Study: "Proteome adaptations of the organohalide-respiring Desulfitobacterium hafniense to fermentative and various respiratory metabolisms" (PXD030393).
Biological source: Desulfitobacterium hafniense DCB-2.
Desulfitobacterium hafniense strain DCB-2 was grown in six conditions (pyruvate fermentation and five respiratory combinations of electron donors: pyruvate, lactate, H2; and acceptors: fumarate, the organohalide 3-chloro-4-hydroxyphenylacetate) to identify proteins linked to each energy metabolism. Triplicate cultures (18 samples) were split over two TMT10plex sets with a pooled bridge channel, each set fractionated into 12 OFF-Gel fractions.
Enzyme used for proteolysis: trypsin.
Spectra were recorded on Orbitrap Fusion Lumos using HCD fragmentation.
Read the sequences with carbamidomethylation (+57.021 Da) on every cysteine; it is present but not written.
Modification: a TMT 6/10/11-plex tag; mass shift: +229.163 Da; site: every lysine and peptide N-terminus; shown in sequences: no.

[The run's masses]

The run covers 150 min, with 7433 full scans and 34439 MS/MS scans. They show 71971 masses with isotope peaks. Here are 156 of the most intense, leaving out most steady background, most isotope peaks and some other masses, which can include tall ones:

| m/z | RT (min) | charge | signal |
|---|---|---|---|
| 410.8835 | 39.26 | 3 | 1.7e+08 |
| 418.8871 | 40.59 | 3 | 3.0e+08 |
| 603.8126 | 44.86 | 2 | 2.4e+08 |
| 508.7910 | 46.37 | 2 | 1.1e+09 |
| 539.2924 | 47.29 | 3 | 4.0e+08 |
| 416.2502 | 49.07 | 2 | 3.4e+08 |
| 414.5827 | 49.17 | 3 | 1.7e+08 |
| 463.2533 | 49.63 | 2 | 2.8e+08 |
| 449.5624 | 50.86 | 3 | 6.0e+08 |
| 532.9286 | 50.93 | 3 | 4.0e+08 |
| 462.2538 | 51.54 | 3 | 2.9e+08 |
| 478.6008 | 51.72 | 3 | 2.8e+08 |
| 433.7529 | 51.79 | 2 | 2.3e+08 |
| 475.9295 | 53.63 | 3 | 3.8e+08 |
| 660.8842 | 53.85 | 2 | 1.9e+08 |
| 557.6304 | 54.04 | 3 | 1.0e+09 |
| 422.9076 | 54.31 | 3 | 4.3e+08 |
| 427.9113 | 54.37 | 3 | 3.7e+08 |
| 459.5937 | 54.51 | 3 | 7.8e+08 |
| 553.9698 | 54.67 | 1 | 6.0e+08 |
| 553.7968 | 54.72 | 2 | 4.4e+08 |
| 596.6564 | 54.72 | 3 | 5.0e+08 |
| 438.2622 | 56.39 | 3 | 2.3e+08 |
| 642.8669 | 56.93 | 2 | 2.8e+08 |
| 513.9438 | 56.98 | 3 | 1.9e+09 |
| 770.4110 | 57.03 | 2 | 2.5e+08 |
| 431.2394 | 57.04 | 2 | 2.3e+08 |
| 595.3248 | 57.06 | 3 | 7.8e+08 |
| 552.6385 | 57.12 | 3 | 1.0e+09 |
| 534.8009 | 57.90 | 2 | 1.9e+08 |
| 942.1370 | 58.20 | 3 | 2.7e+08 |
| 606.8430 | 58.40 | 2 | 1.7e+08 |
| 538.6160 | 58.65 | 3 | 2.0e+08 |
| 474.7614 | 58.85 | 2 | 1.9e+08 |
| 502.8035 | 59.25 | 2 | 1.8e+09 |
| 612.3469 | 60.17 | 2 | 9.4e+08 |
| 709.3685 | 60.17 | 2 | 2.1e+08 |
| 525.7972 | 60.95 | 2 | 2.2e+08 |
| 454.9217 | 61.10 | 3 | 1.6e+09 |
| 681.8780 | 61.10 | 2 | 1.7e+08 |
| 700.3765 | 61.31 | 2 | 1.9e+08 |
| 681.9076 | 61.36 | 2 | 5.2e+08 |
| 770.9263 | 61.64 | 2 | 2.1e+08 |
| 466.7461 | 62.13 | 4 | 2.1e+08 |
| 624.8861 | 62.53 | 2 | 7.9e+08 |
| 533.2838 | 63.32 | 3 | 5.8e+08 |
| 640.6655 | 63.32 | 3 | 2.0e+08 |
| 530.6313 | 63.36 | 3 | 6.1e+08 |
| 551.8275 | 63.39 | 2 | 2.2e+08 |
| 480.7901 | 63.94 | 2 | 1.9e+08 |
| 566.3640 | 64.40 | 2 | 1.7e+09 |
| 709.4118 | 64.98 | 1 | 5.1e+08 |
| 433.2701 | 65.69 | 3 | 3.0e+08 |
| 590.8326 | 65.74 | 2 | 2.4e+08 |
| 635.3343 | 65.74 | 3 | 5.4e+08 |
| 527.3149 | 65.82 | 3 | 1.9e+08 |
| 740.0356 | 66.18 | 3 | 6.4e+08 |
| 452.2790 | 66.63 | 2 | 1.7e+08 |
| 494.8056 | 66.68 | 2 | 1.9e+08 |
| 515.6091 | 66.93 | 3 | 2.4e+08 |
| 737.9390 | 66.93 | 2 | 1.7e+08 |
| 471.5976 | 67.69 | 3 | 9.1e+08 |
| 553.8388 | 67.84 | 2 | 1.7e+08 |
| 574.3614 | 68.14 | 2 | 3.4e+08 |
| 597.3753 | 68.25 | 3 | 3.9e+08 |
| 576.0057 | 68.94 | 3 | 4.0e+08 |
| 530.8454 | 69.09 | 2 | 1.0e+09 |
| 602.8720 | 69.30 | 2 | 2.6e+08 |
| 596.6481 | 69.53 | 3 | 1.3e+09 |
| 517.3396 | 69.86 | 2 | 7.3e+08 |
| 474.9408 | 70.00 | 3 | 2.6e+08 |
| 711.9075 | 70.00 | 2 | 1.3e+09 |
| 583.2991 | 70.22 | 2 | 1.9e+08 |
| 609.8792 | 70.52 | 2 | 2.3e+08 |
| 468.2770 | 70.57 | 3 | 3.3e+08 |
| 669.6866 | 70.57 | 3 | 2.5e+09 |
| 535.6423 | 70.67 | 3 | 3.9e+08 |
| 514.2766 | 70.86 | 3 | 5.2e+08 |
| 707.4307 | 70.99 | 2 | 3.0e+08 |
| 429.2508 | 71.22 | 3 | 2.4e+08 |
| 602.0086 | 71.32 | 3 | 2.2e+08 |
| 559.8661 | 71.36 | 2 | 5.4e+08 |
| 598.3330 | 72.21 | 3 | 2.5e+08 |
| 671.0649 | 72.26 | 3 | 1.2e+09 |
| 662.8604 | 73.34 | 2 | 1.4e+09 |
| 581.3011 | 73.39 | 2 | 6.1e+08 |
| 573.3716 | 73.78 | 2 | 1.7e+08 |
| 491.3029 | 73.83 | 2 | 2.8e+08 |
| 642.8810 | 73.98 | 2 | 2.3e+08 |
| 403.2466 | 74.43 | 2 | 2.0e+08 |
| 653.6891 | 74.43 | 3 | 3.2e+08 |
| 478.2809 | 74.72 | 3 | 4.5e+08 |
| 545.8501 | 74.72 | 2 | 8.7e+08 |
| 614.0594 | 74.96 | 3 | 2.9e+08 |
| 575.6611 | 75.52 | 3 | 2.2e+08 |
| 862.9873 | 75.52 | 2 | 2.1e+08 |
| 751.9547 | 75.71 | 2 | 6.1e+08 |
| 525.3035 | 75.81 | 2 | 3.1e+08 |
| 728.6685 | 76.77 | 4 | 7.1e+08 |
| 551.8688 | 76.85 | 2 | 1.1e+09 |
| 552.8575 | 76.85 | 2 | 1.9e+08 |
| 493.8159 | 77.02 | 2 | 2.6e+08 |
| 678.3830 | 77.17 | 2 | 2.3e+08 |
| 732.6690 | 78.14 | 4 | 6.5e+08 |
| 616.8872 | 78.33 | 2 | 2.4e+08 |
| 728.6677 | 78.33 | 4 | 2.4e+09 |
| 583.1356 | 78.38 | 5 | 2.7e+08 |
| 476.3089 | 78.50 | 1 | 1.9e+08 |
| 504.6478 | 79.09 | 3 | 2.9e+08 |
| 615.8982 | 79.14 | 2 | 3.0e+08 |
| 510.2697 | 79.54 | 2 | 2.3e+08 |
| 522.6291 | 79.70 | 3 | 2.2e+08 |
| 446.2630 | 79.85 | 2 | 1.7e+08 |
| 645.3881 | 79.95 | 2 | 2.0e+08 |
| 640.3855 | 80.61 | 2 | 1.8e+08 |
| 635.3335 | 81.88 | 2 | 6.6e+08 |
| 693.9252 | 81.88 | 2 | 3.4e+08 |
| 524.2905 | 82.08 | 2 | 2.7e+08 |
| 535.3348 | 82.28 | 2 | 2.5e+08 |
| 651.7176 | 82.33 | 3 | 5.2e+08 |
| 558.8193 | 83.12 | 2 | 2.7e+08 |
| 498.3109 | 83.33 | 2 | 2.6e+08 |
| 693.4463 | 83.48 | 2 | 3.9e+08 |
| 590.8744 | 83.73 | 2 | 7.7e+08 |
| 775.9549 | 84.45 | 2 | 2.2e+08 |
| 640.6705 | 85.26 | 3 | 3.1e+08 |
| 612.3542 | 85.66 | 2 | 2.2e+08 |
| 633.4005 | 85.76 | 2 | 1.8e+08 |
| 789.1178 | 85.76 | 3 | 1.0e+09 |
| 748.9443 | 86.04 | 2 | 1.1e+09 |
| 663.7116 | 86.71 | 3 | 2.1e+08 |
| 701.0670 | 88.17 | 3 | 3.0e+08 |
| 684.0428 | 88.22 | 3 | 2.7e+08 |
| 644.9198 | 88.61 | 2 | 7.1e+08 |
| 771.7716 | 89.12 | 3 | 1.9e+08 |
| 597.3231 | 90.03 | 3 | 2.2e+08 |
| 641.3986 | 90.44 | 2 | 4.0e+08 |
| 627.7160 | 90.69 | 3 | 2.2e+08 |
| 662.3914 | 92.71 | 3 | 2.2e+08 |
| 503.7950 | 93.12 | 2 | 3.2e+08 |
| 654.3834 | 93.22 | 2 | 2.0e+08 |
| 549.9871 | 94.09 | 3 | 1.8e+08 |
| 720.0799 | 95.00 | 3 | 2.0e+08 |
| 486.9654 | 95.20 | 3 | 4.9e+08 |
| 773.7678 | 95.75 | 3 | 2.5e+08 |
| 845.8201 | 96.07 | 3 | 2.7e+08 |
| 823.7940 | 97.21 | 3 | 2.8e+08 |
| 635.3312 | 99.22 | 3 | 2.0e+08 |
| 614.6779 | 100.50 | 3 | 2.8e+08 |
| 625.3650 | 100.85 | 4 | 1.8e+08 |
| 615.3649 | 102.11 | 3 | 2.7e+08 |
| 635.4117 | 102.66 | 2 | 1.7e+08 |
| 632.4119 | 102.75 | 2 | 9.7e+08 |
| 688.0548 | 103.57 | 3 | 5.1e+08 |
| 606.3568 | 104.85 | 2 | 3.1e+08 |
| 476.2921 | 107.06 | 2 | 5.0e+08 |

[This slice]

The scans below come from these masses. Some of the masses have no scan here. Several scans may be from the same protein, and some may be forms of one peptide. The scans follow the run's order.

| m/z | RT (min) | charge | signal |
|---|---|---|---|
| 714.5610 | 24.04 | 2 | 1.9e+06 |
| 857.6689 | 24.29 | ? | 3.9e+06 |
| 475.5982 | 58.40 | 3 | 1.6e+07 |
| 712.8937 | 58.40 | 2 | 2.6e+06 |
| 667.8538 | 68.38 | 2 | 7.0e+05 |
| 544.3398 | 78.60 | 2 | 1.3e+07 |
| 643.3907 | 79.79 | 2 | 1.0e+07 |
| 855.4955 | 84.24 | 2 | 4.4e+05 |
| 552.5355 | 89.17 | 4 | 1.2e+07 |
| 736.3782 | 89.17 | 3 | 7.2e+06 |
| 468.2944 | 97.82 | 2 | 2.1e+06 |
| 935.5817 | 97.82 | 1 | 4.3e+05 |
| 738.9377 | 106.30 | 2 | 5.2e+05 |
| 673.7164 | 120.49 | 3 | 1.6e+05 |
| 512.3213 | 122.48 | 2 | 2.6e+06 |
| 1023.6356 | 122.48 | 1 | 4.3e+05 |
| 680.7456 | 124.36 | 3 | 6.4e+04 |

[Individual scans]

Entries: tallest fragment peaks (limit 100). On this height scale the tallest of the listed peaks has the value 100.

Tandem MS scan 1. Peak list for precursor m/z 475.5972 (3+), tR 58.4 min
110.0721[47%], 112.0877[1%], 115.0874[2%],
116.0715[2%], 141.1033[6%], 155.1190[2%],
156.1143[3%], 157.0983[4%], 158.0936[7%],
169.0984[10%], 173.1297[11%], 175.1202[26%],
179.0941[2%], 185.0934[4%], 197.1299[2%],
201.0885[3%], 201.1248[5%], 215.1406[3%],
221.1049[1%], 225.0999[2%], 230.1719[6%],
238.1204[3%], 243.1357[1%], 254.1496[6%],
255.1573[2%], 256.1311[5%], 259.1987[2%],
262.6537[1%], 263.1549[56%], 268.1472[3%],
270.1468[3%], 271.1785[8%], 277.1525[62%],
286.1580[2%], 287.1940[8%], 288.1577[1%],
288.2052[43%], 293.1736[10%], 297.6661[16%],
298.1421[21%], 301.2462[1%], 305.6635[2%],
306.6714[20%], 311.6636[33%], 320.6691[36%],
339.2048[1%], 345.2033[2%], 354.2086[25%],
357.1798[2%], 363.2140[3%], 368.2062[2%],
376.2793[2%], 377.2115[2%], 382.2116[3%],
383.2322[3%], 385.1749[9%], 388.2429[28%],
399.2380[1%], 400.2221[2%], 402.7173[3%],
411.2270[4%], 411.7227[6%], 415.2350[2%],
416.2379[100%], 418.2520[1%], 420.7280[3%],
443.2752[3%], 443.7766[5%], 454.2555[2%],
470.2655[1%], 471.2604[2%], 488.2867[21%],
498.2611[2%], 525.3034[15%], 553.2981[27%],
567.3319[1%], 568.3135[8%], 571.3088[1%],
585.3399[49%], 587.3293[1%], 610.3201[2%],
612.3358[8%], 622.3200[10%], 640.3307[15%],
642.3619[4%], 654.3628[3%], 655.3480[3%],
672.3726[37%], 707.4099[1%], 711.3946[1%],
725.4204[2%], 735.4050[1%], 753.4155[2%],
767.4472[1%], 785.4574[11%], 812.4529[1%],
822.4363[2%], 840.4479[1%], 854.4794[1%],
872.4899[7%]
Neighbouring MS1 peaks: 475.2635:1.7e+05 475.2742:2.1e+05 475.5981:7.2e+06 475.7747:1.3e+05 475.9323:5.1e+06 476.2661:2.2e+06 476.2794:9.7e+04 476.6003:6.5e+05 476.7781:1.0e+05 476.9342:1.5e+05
Ion assignments: 175.12: y1 +R | 288.21: y2 +I | 488.29: y4 +AE | 585.34: y5 +P | 293.17: y5++ | 672.37: y6 +S | 785.46: y7 +L | 872.49: y8 +S | 287.19: b1 +G | 416.24: b2 +E | 553.30: b3 +H | 277.15: b3++ | 640.33: b4 +S | 320.67: b4++ | 753.42: b5 +L | 377.21: b5++ | 840.45: b6 +S | 420.73: b6++ | 158.09: y1-NH3 | 271.18: y2-NH3 | 399.24: y3-H2O | 400.22: y3-NH3 | 471.26: y4-NH3 | 567.33: y5-H2O | 568.31: y5-NH3 | 654.36: y6-H2O | 655.35: y6-NH3 | 767.45: y7-H2O | 854.48: y8-H2O | 268.15: b3-H2O++ | 622.32: b4-H2O | 311.66: b4-H2O++ | 735.41: b5-H2O | 368.21: b5-H2O++ | 822.44: b6-H2O | 411.72: b6-H2O++ | 259.20: a1 | 388.24: a2 | 525.30: a3 | 612.34: a4 | 725.42: a5 | 812.45: a6 | 141.10: PA-CO internal | 157.10: SP-CO internal | 169.10: PA internal | 173.13: SL-CO internal | 185.09: SP internal | 201.09: AE internal | 201.12: SL internal | 215.14: EI-CO internal | 225.10: HS internal | 238.12: SPA-H2O internal | 243.14: EI internal | 256.13: SPA internal | 270.15: SLS-H2O internal | 288.16: SLS internal | 298.14: PAE internal | 385.17: SPAE internal | 411.23: PAEI internal | 110.07: immonium H | 112.09: immonium R-NH3 | 230.17: cleaved tag
Suggested sequence: GEHSLSPAEIR (high, 99%)
From: Uncharacterized protein (Dhaf_3710, B8FRG6)

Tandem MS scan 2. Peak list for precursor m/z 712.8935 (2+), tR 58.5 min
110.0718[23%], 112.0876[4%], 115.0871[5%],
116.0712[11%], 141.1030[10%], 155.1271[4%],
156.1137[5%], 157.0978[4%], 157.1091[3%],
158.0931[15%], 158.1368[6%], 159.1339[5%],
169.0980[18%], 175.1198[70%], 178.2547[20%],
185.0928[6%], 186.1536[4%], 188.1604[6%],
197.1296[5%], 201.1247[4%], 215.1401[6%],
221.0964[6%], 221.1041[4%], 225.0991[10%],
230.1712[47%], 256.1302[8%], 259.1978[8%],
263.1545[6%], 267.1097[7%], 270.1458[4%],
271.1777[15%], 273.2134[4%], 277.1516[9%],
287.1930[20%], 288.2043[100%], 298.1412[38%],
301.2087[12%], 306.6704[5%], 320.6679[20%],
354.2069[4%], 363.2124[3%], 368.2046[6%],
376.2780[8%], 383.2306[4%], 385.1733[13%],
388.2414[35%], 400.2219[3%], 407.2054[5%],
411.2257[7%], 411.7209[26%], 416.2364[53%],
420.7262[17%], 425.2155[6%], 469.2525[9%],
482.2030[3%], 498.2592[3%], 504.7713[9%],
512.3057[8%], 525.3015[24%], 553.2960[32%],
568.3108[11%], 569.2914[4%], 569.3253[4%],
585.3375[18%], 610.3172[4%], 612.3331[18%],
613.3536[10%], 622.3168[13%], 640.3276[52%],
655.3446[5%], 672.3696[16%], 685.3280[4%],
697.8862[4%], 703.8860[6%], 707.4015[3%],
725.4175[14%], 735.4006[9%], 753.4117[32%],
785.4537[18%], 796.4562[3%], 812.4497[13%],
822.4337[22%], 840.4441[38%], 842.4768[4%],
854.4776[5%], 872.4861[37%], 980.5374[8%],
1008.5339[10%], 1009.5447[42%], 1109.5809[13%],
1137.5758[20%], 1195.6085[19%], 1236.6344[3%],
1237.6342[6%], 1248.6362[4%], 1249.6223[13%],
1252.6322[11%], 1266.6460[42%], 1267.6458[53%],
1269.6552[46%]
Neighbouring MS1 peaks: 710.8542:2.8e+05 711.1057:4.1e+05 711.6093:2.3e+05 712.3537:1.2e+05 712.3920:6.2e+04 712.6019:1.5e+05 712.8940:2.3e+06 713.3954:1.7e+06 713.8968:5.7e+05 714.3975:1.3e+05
The same neutral mass as scan 1, in a different charge state and at about the same time. The peaks in common include that scan's b6, b6++, y1, y2, y5, y6, y7 and y8.
Ion assignments: 175.12: y1 +R | 288.20: y2 +I | 585.34: y5 +PAE | 672.37: y6 +S | 785.45: y7 +L | 872.49: y8 +S | 1009.54: y9 +H | 287.19: b1 +G | 416.24: b2 +E | 553.30: b3 +H | 640.33: b4 +S | 753.41: b5 +L | 840.44: b6 +S | 420.73: b6++ | 469.25: b7++ +P | 1008.53: b8 +A | 504.77: b8++ | 1137.58: b9 +E | 569.29: b9++ | 157.11: y1-H2O | 158.09: y1-NH3 | 271.18: y2-NH3 | 400.22: y3-NH3 | 568.31: y5-NH3 | 655.34: y6-NH3 | 854.48: y8-H2O | 622.32: b4-H2O | 735.40: b5-H2O | 368.20: b5-H2O++ | 822.43: b6-H2O | 411.72: b6-H2O++ | 259.20: a1 | 388.24: a2 | 525.30: a3 | 612.33: a4 | 725.42: a5 | 812.45: a6 | 980.54: a8 | 1109.58: a9 | 703.89: p-H2O++ | 141.10: PA-CO internal | 157.10: SP-CO internal | 169.10: PA internal | 185.09: SP internal | 201.12: SL internal | 225.10: HS internal | 256.13: SPA internal | 267.11: EH internal | 298.14: PAE internal | 385.17: SPAE internal | 411.23: PAEI internal | 425.22: HSLS internal | 110.07: immonium H | 112.09: immonium R-NH3 | 230.17: cleaved tag
Suggested sequence: GEHSLSPAEIR (high, 99%)
From: Uncharacterized protein (Dhaf_3710, B8FRG6)

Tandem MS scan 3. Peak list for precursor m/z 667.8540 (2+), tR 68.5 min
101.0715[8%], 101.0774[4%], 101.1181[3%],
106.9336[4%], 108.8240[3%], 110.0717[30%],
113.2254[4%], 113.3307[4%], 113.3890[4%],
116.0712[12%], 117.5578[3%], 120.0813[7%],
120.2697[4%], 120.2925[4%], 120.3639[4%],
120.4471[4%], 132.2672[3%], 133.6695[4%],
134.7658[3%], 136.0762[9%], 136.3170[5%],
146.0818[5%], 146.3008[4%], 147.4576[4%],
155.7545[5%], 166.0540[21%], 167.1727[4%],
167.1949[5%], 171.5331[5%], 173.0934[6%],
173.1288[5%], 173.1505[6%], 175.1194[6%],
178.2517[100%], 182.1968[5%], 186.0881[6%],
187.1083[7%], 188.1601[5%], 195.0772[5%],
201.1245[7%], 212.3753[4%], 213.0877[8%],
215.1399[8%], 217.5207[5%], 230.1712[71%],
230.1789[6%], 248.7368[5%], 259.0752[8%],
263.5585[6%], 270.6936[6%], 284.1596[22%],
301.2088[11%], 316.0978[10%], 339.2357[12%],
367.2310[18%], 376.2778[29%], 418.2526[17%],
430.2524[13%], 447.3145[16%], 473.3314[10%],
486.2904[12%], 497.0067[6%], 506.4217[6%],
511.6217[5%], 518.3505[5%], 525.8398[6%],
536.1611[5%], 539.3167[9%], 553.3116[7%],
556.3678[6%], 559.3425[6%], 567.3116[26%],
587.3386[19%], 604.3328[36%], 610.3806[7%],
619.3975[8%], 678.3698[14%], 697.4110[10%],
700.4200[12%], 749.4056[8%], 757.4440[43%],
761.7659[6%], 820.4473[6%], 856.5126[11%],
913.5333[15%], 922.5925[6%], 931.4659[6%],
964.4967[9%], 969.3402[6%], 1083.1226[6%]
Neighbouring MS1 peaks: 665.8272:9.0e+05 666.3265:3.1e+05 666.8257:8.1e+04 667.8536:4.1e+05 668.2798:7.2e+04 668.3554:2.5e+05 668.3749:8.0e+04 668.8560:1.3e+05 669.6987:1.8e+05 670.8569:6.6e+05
Ion assignments: 166.05: y1 +M[Oxidation] | 301.21: b1 +A | 486.29: b3 +GQ | 587.34: b4 +T | 700.42: b5 +L | 757.44: b6 +G | 856.51: b7 +V | 913.53: b8 +G | 559.34: a4 | 101.07: immonium Q | 230.17: cleaved tag
Suggested sequence: AGQTLGVGAGQM[Oxidation] (high, 99%)
From: Bifunctional purine biosynthesis protein PurH (purH, B8FP05)

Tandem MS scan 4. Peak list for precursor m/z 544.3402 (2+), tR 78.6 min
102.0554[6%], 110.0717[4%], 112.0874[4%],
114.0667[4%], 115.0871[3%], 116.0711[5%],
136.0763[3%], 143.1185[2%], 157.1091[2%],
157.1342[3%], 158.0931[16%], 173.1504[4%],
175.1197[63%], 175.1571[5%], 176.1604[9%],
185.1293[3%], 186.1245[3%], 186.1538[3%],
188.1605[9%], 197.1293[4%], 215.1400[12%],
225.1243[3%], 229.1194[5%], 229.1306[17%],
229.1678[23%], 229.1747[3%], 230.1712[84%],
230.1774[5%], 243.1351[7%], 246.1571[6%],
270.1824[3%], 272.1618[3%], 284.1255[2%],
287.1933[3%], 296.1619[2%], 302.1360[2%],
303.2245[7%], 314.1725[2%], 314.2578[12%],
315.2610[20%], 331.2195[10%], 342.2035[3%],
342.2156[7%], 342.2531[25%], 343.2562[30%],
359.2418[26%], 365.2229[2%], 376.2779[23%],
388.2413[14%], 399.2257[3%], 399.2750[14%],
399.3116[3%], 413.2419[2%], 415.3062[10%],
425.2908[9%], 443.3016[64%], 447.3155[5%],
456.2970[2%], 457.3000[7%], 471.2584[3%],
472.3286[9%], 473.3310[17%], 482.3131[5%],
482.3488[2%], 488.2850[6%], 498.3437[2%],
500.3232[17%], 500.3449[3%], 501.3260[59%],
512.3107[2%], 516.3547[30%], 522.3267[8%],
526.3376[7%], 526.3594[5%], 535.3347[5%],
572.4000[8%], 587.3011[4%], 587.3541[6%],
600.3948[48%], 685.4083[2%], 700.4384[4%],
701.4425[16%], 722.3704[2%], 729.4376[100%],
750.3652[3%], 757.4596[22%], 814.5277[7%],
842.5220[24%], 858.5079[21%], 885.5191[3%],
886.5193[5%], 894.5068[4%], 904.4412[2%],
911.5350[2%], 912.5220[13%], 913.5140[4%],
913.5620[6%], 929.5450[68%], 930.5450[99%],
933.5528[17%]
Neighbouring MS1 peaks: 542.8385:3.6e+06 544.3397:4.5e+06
Ion assignments: 175.12: y1 +R | 246.16: y2 +A | 359.24: y3 +L | 488.29: y4 +E | 587.35: y5 +V | 700.44: y6 +L | 757.46: y7 +G | 331.22: b1 +T | 388.24: b2 +G | 501.33: b3 +L | 600.39: b4 +V | 729.44: b5 +E | 842.52: b6 +L | 913.56: b7 +A | 157.11: y1-H2O | 158.09: y1-NH3 | 229.13: y2-NH3 | 342.22: y3-NH3 | 471.26: y4-NH3 | 303.22: a1 | 473.33: a3 | 572.40: a4 | 701.44: a5 | 814.53: a6 | 535.33: p-H2O++ | 270.18: GLV internal | 296.16: ELA-H2O internal | 314.17: ELA internal | 342.20: LVE internal | 399.23: GLVE internal | 413.24: VELA internal | 102.06: immonium E | 112.09: immonium R-NH3 | 230.17: cleaved tag
Suggested sequence: TGLVELAR (high, 99%)
From: Bifunctional purine biosynthesis protein PurH (purH, B8FP05)

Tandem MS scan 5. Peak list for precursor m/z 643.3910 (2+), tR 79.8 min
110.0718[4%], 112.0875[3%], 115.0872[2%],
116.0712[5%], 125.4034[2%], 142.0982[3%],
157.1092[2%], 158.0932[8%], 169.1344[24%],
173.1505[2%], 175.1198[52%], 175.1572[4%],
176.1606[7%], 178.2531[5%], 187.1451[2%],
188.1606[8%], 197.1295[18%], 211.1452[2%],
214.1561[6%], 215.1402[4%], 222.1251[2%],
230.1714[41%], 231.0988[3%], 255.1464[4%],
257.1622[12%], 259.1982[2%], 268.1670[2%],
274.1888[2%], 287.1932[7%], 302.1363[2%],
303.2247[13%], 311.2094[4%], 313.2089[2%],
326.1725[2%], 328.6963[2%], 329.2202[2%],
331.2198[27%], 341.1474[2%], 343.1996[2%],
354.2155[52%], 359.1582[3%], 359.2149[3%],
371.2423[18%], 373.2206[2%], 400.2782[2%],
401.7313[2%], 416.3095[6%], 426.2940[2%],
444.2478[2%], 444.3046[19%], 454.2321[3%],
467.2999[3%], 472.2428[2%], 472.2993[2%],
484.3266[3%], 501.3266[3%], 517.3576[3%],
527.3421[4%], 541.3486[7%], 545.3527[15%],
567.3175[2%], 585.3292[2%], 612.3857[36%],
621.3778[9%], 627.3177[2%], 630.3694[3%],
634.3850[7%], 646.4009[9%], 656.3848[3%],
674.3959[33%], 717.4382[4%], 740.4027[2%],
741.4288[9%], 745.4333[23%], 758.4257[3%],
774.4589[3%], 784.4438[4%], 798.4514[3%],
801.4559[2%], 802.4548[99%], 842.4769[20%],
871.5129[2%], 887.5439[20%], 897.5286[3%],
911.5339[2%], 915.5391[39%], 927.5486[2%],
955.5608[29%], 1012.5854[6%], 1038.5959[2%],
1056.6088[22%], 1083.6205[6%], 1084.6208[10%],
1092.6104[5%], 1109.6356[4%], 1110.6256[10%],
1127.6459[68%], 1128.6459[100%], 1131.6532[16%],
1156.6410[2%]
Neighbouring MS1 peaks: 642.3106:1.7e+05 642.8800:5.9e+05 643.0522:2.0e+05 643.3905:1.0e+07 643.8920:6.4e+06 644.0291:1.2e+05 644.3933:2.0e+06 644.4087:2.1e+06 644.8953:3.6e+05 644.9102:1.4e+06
Ion assignments: 175.12: y1 +R | 274.19: y2 +V | 371.24: y3 +P | 484.33: y4 +L | 541.35: y5 +G | 612.39: y6 +A | 741.43: y7 +E | 842.48: y8 +T | 955.56: y9 +L | 331.22: b1 +T | 444.30: b2 +L | 545.35: b3 +T | 674.40: b4 +E | 745.43: b5 +A | 802.45: b6 +G | 915.54: b7 +L | 1012.59: b8 +P | 157.11: y1-H2O | 158.09: y1-NH3 | 257.16: y2-NH3 | 354.22: y3-NH3 | 467.30: y4-NH3 | 426.29: b2-H2O | 527.34: b3-H2O | 656.38: b4-H2O | 784.44: b6-H2O | 897.53: b7-H2O | 303.22: a1 | 416.31: a2 | 517.36: a3 | 646.40: a4 | 717.44: a5 | 774.46: a6 | 887.54: a7 | 634.39: p-H2O++ | 169.13: PV-CO internal | 187.15: LT-CO internal | 197.13: PV internal | 211.15: LP internal | 215.14: LT internal | 231.10: TE internal | 268.17: GLP internal | 302.14: TEA internal | 359.16: TEAG internal | 112.09: immonium R-NH3 | 230.17: cleaved tag
Suggested sequence: TLTEAGLPVR (high, 99%)
From: Bifunctional purine biosynthesis protein PurH (purH, B8FP05)

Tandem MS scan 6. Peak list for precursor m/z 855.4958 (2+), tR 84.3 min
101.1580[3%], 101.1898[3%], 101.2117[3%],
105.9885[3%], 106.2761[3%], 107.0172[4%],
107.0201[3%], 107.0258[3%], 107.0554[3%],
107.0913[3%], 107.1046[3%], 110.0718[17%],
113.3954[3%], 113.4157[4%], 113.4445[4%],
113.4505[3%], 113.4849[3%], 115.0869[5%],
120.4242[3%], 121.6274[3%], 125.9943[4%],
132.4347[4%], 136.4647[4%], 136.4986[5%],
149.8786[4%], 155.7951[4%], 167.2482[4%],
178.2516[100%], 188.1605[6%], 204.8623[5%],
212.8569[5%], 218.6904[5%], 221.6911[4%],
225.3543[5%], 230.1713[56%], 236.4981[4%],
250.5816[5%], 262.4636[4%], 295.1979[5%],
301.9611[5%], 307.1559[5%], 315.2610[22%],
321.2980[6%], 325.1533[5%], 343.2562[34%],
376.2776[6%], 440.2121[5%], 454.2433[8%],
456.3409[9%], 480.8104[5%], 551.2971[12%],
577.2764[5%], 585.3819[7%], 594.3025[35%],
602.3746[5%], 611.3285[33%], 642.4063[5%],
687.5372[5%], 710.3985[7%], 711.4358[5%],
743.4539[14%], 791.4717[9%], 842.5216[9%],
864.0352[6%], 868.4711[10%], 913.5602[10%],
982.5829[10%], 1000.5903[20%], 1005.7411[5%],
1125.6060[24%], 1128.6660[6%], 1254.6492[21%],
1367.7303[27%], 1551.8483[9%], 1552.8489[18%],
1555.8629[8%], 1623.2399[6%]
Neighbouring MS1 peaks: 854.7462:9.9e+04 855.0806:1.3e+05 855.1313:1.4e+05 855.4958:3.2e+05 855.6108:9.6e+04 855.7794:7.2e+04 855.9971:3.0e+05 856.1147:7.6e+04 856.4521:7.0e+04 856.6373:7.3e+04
Ion assignments: 611.33: y6 | 710.40: y7 +V | 868.47: y9 +AS | 1125.61: y12 +GTV | 1254.65: y13 +E | 1367.73: y14 +L | 343.26: b1 +I | 456.34: b2 +L | 585.38: b3 +E | 642.41: b4 +G | 743.45: b5 +T | 842.52: b6 +V | 913.56: b7 +A | 1000.59: b8 +S | 594.30: y6-NH3 | 982.58: b8-H2O | 315.26: a1 | 230.17: cleaved tag
Suggested sequence: ILEGTVASVPPQGGR (high, 99%)
From: ATP-dependent Clp protease ATP-binding subunit ClpX (clpX, B8FVI0)

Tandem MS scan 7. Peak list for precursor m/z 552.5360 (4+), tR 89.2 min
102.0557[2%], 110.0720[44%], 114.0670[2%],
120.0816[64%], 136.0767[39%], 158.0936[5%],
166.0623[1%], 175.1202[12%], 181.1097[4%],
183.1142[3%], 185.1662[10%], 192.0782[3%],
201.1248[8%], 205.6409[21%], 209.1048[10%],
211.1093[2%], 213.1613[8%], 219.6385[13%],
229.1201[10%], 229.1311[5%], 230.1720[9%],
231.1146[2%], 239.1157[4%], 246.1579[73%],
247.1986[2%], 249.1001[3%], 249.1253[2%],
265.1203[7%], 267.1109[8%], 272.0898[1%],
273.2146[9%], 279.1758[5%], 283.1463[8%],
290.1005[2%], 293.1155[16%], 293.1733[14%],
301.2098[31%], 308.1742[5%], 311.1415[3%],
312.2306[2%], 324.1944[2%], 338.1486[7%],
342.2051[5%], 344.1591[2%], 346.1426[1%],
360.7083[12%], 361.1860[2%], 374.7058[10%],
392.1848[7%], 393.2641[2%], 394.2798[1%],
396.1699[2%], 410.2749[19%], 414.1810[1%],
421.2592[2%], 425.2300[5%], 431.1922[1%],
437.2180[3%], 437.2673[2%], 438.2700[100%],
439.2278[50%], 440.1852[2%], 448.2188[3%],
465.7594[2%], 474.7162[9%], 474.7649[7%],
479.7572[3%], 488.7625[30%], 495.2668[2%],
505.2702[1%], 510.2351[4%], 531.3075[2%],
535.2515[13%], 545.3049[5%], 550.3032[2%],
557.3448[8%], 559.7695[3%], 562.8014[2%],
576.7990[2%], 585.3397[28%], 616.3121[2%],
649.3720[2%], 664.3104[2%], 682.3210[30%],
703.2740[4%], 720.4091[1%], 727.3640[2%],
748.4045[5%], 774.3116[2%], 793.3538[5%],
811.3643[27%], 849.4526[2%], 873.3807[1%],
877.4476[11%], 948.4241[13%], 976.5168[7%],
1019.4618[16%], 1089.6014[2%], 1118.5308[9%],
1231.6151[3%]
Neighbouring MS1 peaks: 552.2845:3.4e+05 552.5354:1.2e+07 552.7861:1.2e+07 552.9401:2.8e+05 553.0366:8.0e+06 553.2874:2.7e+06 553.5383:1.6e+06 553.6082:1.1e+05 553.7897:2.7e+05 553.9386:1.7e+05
Ion assignments: 175.12: y1 +R | 246.16: y2 +A | 361.19: y3 +D | 448.22: y4 +S | 535.25: y5 +S | 682.32: y6 +F | 811.36: y7 +E | 948.42: y8 +H | 474.72: y8++ | 1019.46: y9 +A | 510.24: y9++ | 1118.53: y10 +V | 559.77: y10++ | 1231.62: y11 +I | 616.31: y11++ | 301.21: b1 +A | 438.27: b2 +H | 219.64: b2++ | 585.34: b3 +F | 293.17: b3++ | 748.40: b4 +Y | 374.71: b4++ | 877.45: b5 +E | 439.23: b5++ | 976.52: b6 +V | 488.76: b6++ | 1089.60: b7 +I | 545.30: b7++ | 158.09: y1-NH3 | 229.13: y2-NH3 | 344.16: y3-NH3 | 431.19: y4-NH3 | 664.31: y6-H2O | 793.35: y7-H2O | 479.76: b6-H2O++ | 273.21: a1 | 410.27: a2 | 557.34: a3 | 720.41: a4 | 849.45: a5 | 181.11: AH-CO internal | 185.17: VI-CO internal | 201.12: EV-CO internal | 209.10: AH internal | 211.11: EV-H2O internal | 213.16: VI internal | 229.12: EV internal | 239.12: HE-CO internal | 249.10: HE-H2O internal | 265.12: YE-CO internal | 267.11: HE internal | 272.09: SSD-H2O internal | 283.15: FY-CO internal | 290.10: SSD internal | 293.12: YE internal | 308.17: VAH internal | 311.14: FY internal | 312.23: VIV internal | 324.19: EVI-H2O internal | 338.15: AHE internal | 342.21: EVI internal | 392.18: YEV internal | 396.17: HEF-H2O internal | 414.18: HEF internal | 421.26: IVAH internal | 437.22: VAHE internal | 440.19: FYE internal | 505.27: YEVI internal | 102.06: immonium E | 110.07: immonium H | 120.08: immonium F | 136.08: immonium Y | 230.17: cleaved tag
Suggested sequence: AHFYEVIVAHEFSSDAR (high, 99%)
From: Bifunctional purine biosynthesis protein PurH (purH, B8FP05)

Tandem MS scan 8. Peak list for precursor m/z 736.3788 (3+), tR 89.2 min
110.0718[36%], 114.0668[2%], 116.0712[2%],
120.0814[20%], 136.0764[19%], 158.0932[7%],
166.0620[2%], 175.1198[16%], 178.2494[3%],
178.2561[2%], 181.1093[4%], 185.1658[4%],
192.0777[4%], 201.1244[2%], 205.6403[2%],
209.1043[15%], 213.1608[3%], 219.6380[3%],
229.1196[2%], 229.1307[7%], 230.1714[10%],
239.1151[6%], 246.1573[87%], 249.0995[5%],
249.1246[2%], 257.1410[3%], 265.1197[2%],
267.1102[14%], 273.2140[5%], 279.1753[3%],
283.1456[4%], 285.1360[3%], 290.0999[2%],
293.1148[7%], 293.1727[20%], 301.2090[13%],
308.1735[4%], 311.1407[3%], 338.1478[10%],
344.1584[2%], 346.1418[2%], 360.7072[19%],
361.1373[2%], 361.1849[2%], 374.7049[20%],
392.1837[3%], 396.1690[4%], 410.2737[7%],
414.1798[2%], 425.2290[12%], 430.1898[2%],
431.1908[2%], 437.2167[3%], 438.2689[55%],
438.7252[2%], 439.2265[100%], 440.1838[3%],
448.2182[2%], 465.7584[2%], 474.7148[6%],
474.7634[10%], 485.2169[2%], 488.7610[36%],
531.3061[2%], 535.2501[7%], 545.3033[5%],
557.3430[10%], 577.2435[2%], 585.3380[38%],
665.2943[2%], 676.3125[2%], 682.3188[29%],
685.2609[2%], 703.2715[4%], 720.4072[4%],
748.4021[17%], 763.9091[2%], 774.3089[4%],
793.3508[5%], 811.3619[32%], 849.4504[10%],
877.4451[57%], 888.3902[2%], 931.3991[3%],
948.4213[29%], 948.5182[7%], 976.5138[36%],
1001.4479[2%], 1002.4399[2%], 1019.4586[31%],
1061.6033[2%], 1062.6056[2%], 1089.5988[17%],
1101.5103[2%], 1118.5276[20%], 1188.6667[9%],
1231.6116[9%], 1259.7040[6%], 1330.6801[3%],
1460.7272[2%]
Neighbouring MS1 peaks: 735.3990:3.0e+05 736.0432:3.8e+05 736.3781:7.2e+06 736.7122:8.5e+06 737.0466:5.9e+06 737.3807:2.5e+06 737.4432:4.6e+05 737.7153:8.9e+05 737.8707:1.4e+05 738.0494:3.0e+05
The same neutral mass as scan 7, in a different charge state and at about the same time. Shared peaks include that scan's y5, y6, y7, y8, y8++, y9, y10 and y11.
Ion assignments: 175.12: y1 +R | 246.16: y2 +A | 361.18: y3 +D | 448.22: y4 +S | 535.25: y5 +S | 682.32: y6 +F | 811.36: y7 +E | 948.42: y8 +H | 474.71: y8++ | 1019.46: y9 +A | 1118.53: y10 +V | 1231.61: y11 +I | 1330.68: y12 +V | 301.21: b1 +A | 438.27: b2 +H | 219.64: b2++ | 585.34: b3 +F | 293.17: b3++ | 748.40: b4 +Y | 374.70: b4++ | 877.45: b5 +E | 439.23: b5++ | 976.51: b6 +V | 488.76: b6++ | 1089.60: b7 +I | 545.30: b7++ | 1188.67: b8 +V | 1259.70: b9 +A | 158.09: y1-NH3 | 229.13: y2-NH3 | 344.16: y3-NH3 | 431.19: y4-NH3 | 665.29: y6-NH3 | 793.35: y7-H2O | 931.40: y8-NH3 | 1001.45: y9-H2O | 1002.44: y9-NH3 | 1101.51: y10-NH3 | 273.21: a1 | 410.27: a2 | 557.34: a3 | 720.41: a4 | 849.45: a5 | 948.52: a6 | 1061.60: a7 | 181.11: AH-CO internal | 185.17: VI-CO internal | 201.12: EV-CO internal | 209.10: AH internal | 213.16: VI internal | 229.12: EV internal | 239.12: HE-CO internal | 249.10: HE-H2O internal | 257.14: HF-CO internal | 265.12: YE-CO internal | 267.11: HE internal | 283.15: FY-CO internal | 285.14: HF internal | 290.10: SSD internal | 293.11: YE internal | 308.17: VAH internal | 311.14: FY internal | 338.15: AHE internal | 361.14: SSDA internal | 392.18: YEV internal | 396.17: HEF-H2O internal | 414.18: HEF internal | 437.22: VAHE internal | 440.18: FYE internal | 485.22: AHEF internal | 577.24: HFYE internal | 110.07: immonium H | 120.08: immonium F | 136.08: immonium Y | 230.17: cleaved tag | 1062.61: a7 iso1
Suggested sequence: AHFYEVIVAHEFSSDAR (high, 99%)
From: Bifunctional purine biosynthesis protein PurH (purH, B8FP05)

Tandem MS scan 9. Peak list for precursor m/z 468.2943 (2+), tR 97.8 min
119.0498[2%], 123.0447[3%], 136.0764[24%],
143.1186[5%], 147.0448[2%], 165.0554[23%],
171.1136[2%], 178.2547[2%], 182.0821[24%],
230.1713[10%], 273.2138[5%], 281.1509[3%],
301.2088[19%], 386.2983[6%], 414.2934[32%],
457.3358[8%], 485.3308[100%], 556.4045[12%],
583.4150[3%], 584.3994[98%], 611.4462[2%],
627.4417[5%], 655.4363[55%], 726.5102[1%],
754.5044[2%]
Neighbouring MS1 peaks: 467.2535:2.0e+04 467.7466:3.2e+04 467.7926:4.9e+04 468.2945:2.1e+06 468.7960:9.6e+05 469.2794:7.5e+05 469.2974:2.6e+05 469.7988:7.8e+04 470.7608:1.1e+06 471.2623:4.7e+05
Ion assignments: 182.08: y1 +Y | 281.15: y2 +V | 301.21: b1 +A | 414.29: b2 +L | 485.33: b3 +A | 584.40: b4 +V | 655.44: b5 +A | 754.50: b6 +V | 273.21: a1 | 386.30: a2 | 457.34: a3 | 556.40: a4 | 627.44: a5 | 726.51: a6 | 143.12: AV-CO internal | 171.11: AV internal | 136.08: immonium Y | 230.17: cleaved tag
Suggested sequence: ALAVAVY (high, 99%)
From: ATP-dependent Clp protease ATP-binding subunit ClpX (clpX, B8FVI0)

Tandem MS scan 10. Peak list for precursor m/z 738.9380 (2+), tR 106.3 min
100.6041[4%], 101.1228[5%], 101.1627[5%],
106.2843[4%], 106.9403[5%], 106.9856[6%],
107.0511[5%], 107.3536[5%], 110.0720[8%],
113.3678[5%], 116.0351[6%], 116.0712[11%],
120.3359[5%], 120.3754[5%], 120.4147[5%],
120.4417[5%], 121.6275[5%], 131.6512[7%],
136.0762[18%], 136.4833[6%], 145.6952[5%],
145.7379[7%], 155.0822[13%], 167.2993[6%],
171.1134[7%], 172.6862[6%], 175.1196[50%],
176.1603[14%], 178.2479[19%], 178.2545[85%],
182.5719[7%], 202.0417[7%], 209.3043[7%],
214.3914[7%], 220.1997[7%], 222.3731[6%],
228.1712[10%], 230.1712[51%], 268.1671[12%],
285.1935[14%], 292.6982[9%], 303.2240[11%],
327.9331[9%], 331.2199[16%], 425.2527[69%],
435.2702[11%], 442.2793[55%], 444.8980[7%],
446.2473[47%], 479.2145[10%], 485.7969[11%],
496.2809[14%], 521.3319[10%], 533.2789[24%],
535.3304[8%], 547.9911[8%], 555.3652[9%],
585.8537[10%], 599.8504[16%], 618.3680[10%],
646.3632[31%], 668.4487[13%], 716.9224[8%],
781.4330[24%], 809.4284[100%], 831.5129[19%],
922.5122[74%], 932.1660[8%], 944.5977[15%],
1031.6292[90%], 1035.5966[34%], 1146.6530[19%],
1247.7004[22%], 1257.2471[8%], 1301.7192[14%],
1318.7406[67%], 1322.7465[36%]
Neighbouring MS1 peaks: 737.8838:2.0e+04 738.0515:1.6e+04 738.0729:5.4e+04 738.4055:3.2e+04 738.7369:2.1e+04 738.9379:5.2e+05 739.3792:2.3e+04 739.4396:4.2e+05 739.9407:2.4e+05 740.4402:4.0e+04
Ion assignments: 175.12: y1 +R | 442.28: y4 +PGL | 555.37: y5 +I | 668.45: y6 +L | 831.51: y7 +Y | 944.60: y8 +L | 1031.63: y9 +S | 1146.65: y10 +D | 331.22: b1 +T | 446.25: b2 +D | 533.28: b3 +S | 646.36: b4 +L | 809.43: b5 +Y | 922.51: b6 +L | 1035.60: b7 +I | 425.25: y4-NH3 | 303.22: a1 | 618.37: a4 | 781.43: a5 | 155.08: PG internal | 171.11: GL internal | 268.17: IPG internal | 479.21: DSLY internal | 136.08: immonium Y | 230.17: cleaved tag
Suggested sequence: TDSLYLIPGLR (high, 99%)
From: Phosphatidylglycerol--prolipoprotein diacylglyceryl transferase (lgt, B8FP79)

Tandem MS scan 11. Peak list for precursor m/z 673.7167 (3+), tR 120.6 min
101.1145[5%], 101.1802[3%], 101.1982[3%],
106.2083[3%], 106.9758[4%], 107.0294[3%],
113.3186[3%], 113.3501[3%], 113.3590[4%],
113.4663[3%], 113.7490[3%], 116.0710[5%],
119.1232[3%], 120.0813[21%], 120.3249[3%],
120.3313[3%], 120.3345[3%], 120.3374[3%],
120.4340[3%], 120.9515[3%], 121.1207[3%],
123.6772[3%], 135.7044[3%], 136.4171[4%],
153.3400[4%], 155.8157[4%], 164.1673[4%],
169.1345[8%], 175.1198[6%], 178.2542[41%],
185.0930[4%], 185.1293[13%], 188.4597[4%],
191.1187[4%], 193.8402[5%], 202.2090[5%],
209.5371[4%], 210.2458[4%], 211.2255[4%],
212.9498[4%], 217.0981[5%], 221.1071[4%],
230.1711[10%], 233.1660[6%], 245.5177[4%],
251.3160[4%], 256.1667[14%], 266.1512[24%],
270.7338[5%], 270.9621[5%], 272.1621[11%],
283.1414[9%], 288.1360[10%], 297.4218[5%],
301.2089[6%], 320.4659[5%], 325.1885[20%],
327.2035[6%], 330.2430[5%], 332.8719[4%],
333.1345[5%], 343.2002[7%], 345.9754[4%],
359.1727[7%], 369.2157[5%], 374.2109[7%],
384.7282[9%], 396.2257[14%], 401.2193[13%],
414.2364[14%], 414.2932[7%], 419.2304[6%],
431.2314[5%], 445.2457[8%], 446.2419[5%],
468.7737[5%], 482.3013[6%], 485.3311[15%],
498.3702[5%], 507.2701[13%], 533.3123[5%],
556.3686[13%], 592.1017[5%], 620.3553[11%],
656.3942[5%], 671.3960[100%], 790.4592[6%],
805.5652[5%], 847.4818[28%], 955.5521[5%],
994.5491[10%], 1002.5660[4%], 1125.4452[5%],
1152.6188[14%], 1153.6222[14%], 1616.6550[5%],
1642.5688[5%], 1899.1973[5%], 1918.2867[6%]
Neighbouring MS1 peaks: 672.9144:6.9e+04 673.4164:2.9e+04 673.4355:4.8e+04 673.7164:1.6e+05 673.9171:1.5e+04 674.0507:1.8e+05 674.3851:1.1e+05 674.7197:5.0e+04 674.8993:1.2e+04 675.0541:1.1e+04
Ion assignments: 175.12: y1 +R | 507.27: y4 +AFN | 620.36: y5 +I | 790.46: y7 +GI | 847.48: y8 +G | 994.55: y9 +F | 1152.62: y11 +SA | 301.21: b1 +A | 414.29: b2 +L | 485.33: b3 +A | 556.37: b4 +A | 671.40: b5 +D | 256.17: LAA internal | 446.24: IAFN internal | 120.08: immonium F | 230.17: cleaved tag | 1153.62: y11 iso1
Suggested sequence: ALAADPVSAFGGIIAFNR (high, 99%)
From: Bifunctional purine biosynthesis protein PurH (purH, B8FP05)

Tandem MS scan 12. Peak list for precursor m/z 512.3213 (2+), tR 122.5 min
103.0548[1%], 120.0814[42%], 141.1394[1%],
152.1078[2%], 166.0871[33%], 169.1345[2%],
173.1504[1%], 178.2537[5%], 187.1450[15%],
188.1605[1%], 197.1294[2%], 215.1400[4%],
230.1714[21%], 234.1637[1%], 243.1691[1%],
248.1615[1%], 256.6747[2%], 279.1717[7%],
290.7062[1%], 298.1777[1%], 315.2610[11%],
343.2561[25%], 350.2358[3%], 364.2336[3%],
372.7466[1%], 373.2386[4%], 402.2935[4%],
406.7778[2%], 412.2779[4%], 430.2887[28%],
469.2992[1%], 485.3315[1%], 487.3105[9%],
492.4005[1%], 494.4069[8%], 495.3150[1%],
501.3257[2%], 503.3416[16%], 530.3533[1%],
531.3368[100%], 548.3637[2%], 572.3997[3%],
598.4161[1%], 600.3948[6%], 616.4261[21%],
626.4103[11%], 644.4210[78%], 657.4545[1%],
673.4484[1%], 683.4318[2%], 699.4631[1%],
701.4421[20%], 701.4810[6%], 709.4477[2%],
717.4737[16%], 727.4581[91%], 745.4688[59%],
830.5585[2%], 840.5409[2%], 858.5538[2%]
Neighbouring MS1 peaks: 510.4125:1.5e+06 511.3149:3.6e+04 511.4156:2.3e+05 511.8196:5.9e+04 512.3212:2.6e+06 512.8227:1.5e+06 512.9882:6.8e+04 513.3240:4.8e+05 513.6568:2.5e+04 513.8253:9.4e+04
Ion assignments: 166.09: y1 +F | 279.17: y2 +I | 343.26: b1 +L | 430.29: b2 +S | 531.34: b3 +T | 644.42: b4 +L | 745.47: b5 +T | 858.55: b6 +I | 412.28: b2-H2O | 626.41: b4-H2O | 727.46: b5-H2O | 840.54: b6-H2O | 315.26: a1 | 402.29: a2 | 503.34: a3 | 616.43: a4 | 717.47: a5 | 830.56: a6 | 187.15: TL-CO internal | 197.13: TL-H2O internal | 215.14: TL internal | 120.08: immonium F | 230.17: cleaved tag
Suggested sequence: LSTLTIF (high, 99%)
From: DUF1573 domain-containing protein (Dhaf_0391, B8G1T5)

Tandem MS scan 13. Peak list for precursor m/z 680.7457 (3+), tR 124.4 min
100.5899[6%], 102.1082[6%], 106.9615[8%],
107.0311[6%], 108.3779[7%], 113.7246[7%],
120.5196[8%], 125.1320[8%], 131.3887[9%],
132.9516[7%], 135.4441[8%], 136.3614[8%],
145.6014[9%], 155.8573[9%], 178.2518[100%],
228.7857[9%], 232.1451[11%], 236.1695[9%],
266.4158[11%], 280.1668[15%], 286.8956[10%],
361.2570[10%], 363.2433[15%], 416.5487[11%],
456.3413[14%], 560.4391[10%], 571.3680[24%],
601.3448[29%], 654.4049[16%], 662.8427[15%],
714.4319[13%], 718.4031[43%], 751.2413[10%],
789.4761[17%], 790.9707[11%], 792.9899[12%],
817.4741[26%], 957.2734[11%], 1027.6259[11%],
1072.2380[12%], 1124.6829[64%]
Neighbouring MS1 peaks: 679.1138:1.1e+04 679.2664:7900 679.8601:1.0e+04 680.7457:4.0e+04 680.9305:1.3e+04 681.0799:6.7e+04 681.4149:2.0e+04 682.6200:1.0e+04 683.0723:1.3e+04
Ion assignments: 601.34: y6 | 714.43: y7 +L | 1027.63: y10 +SLI | 1124.68: y11 +P | 456.34: b2 +LI | 571.37: b3 +D | 718.40: b4 +M[Oxidation] | 817.47: b5 +V | 654.40: b4-CH4SO | 789.48: a5
Suggested sequence: LIDM[Oxidation]VVPSLILGQAIGR (fairly high, 95%)
From: Phosphatidylglycerol--prolipoprotein diacylglyceryl transferase (lgt, B8FP79)

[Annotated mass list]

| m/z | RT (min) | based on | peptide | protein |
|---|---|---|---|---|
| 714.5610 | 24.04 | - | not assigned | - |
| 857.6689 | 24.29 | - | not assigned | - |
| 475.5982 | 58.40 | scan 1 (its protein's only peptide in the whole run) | GEHSLSPAEIR | Uncharacterized protein (B8FRG6) (rests on one peptide) |
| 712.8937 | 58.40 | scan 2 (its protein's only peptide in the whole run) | GEHSLSPAEIR | Uncharacterized protein (B8FRG6) (rests on one peptide) |
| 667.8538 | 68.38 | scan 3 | AGQTLGVGAGQM[Oxidation] | purH |
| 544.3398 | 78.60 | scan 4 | TGLVELAR | purH |
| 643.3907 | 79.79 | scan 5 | TLTEAGLPVR | purH |
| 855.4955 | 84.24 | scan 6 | ILEGTVASVPPQGGR | clpX |
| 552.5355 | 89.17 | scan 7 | AHFYEVIVAHEFSSDAR | purH |
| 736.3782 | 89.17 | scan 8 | AHFYEVIVAHEFSSDAR | purH |
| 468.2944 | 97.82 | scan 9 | ALAVAVY | clpX |
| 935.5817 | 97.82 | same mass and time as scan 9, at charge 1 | ALAVAVY | clpX |
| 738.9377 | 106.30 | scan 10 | TDSLYLIPGLR | lgt |
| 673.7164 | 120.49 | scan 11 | ALAADPVSAFGGIIAFNR | purH |
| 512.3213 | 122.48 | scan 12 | LSTLTIF | DUF1573 domain-containing protein (B8G1T5) |
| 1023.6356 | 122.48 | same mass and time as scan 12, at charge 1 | LSTLTIF | DUF1573 domain-containing protein (B8G1T5) |
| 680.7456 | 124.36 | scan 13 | LIDM[Oxidation]VVPSLILGQAIGR | lgt |

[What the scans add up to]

- Scans 3, 4, 5, 7, 8 and 11: 5 peptides of Bifunctional purine biosynthesis protein PurH (purH, B8FP05). These scans cover residues 13-20, 38-47, 299-316, 328-344 and 429-440 of its 518 residues.
- Scans 6 and 9: 2 peptides of ATP-dependent Clp protease ATP-binding subunit ClpX (clpX, B8FVI0). These scans cover residues 84-90 and 211-225 of its 421 residues.
- Scans 10 and 13: 2 peptides of Phosphatidylglycerol--prolipoprotein diacylglyceryl transferase (lgt, B8FP79). These scans cover residues 119-135 and 221-231 of its 271 residues.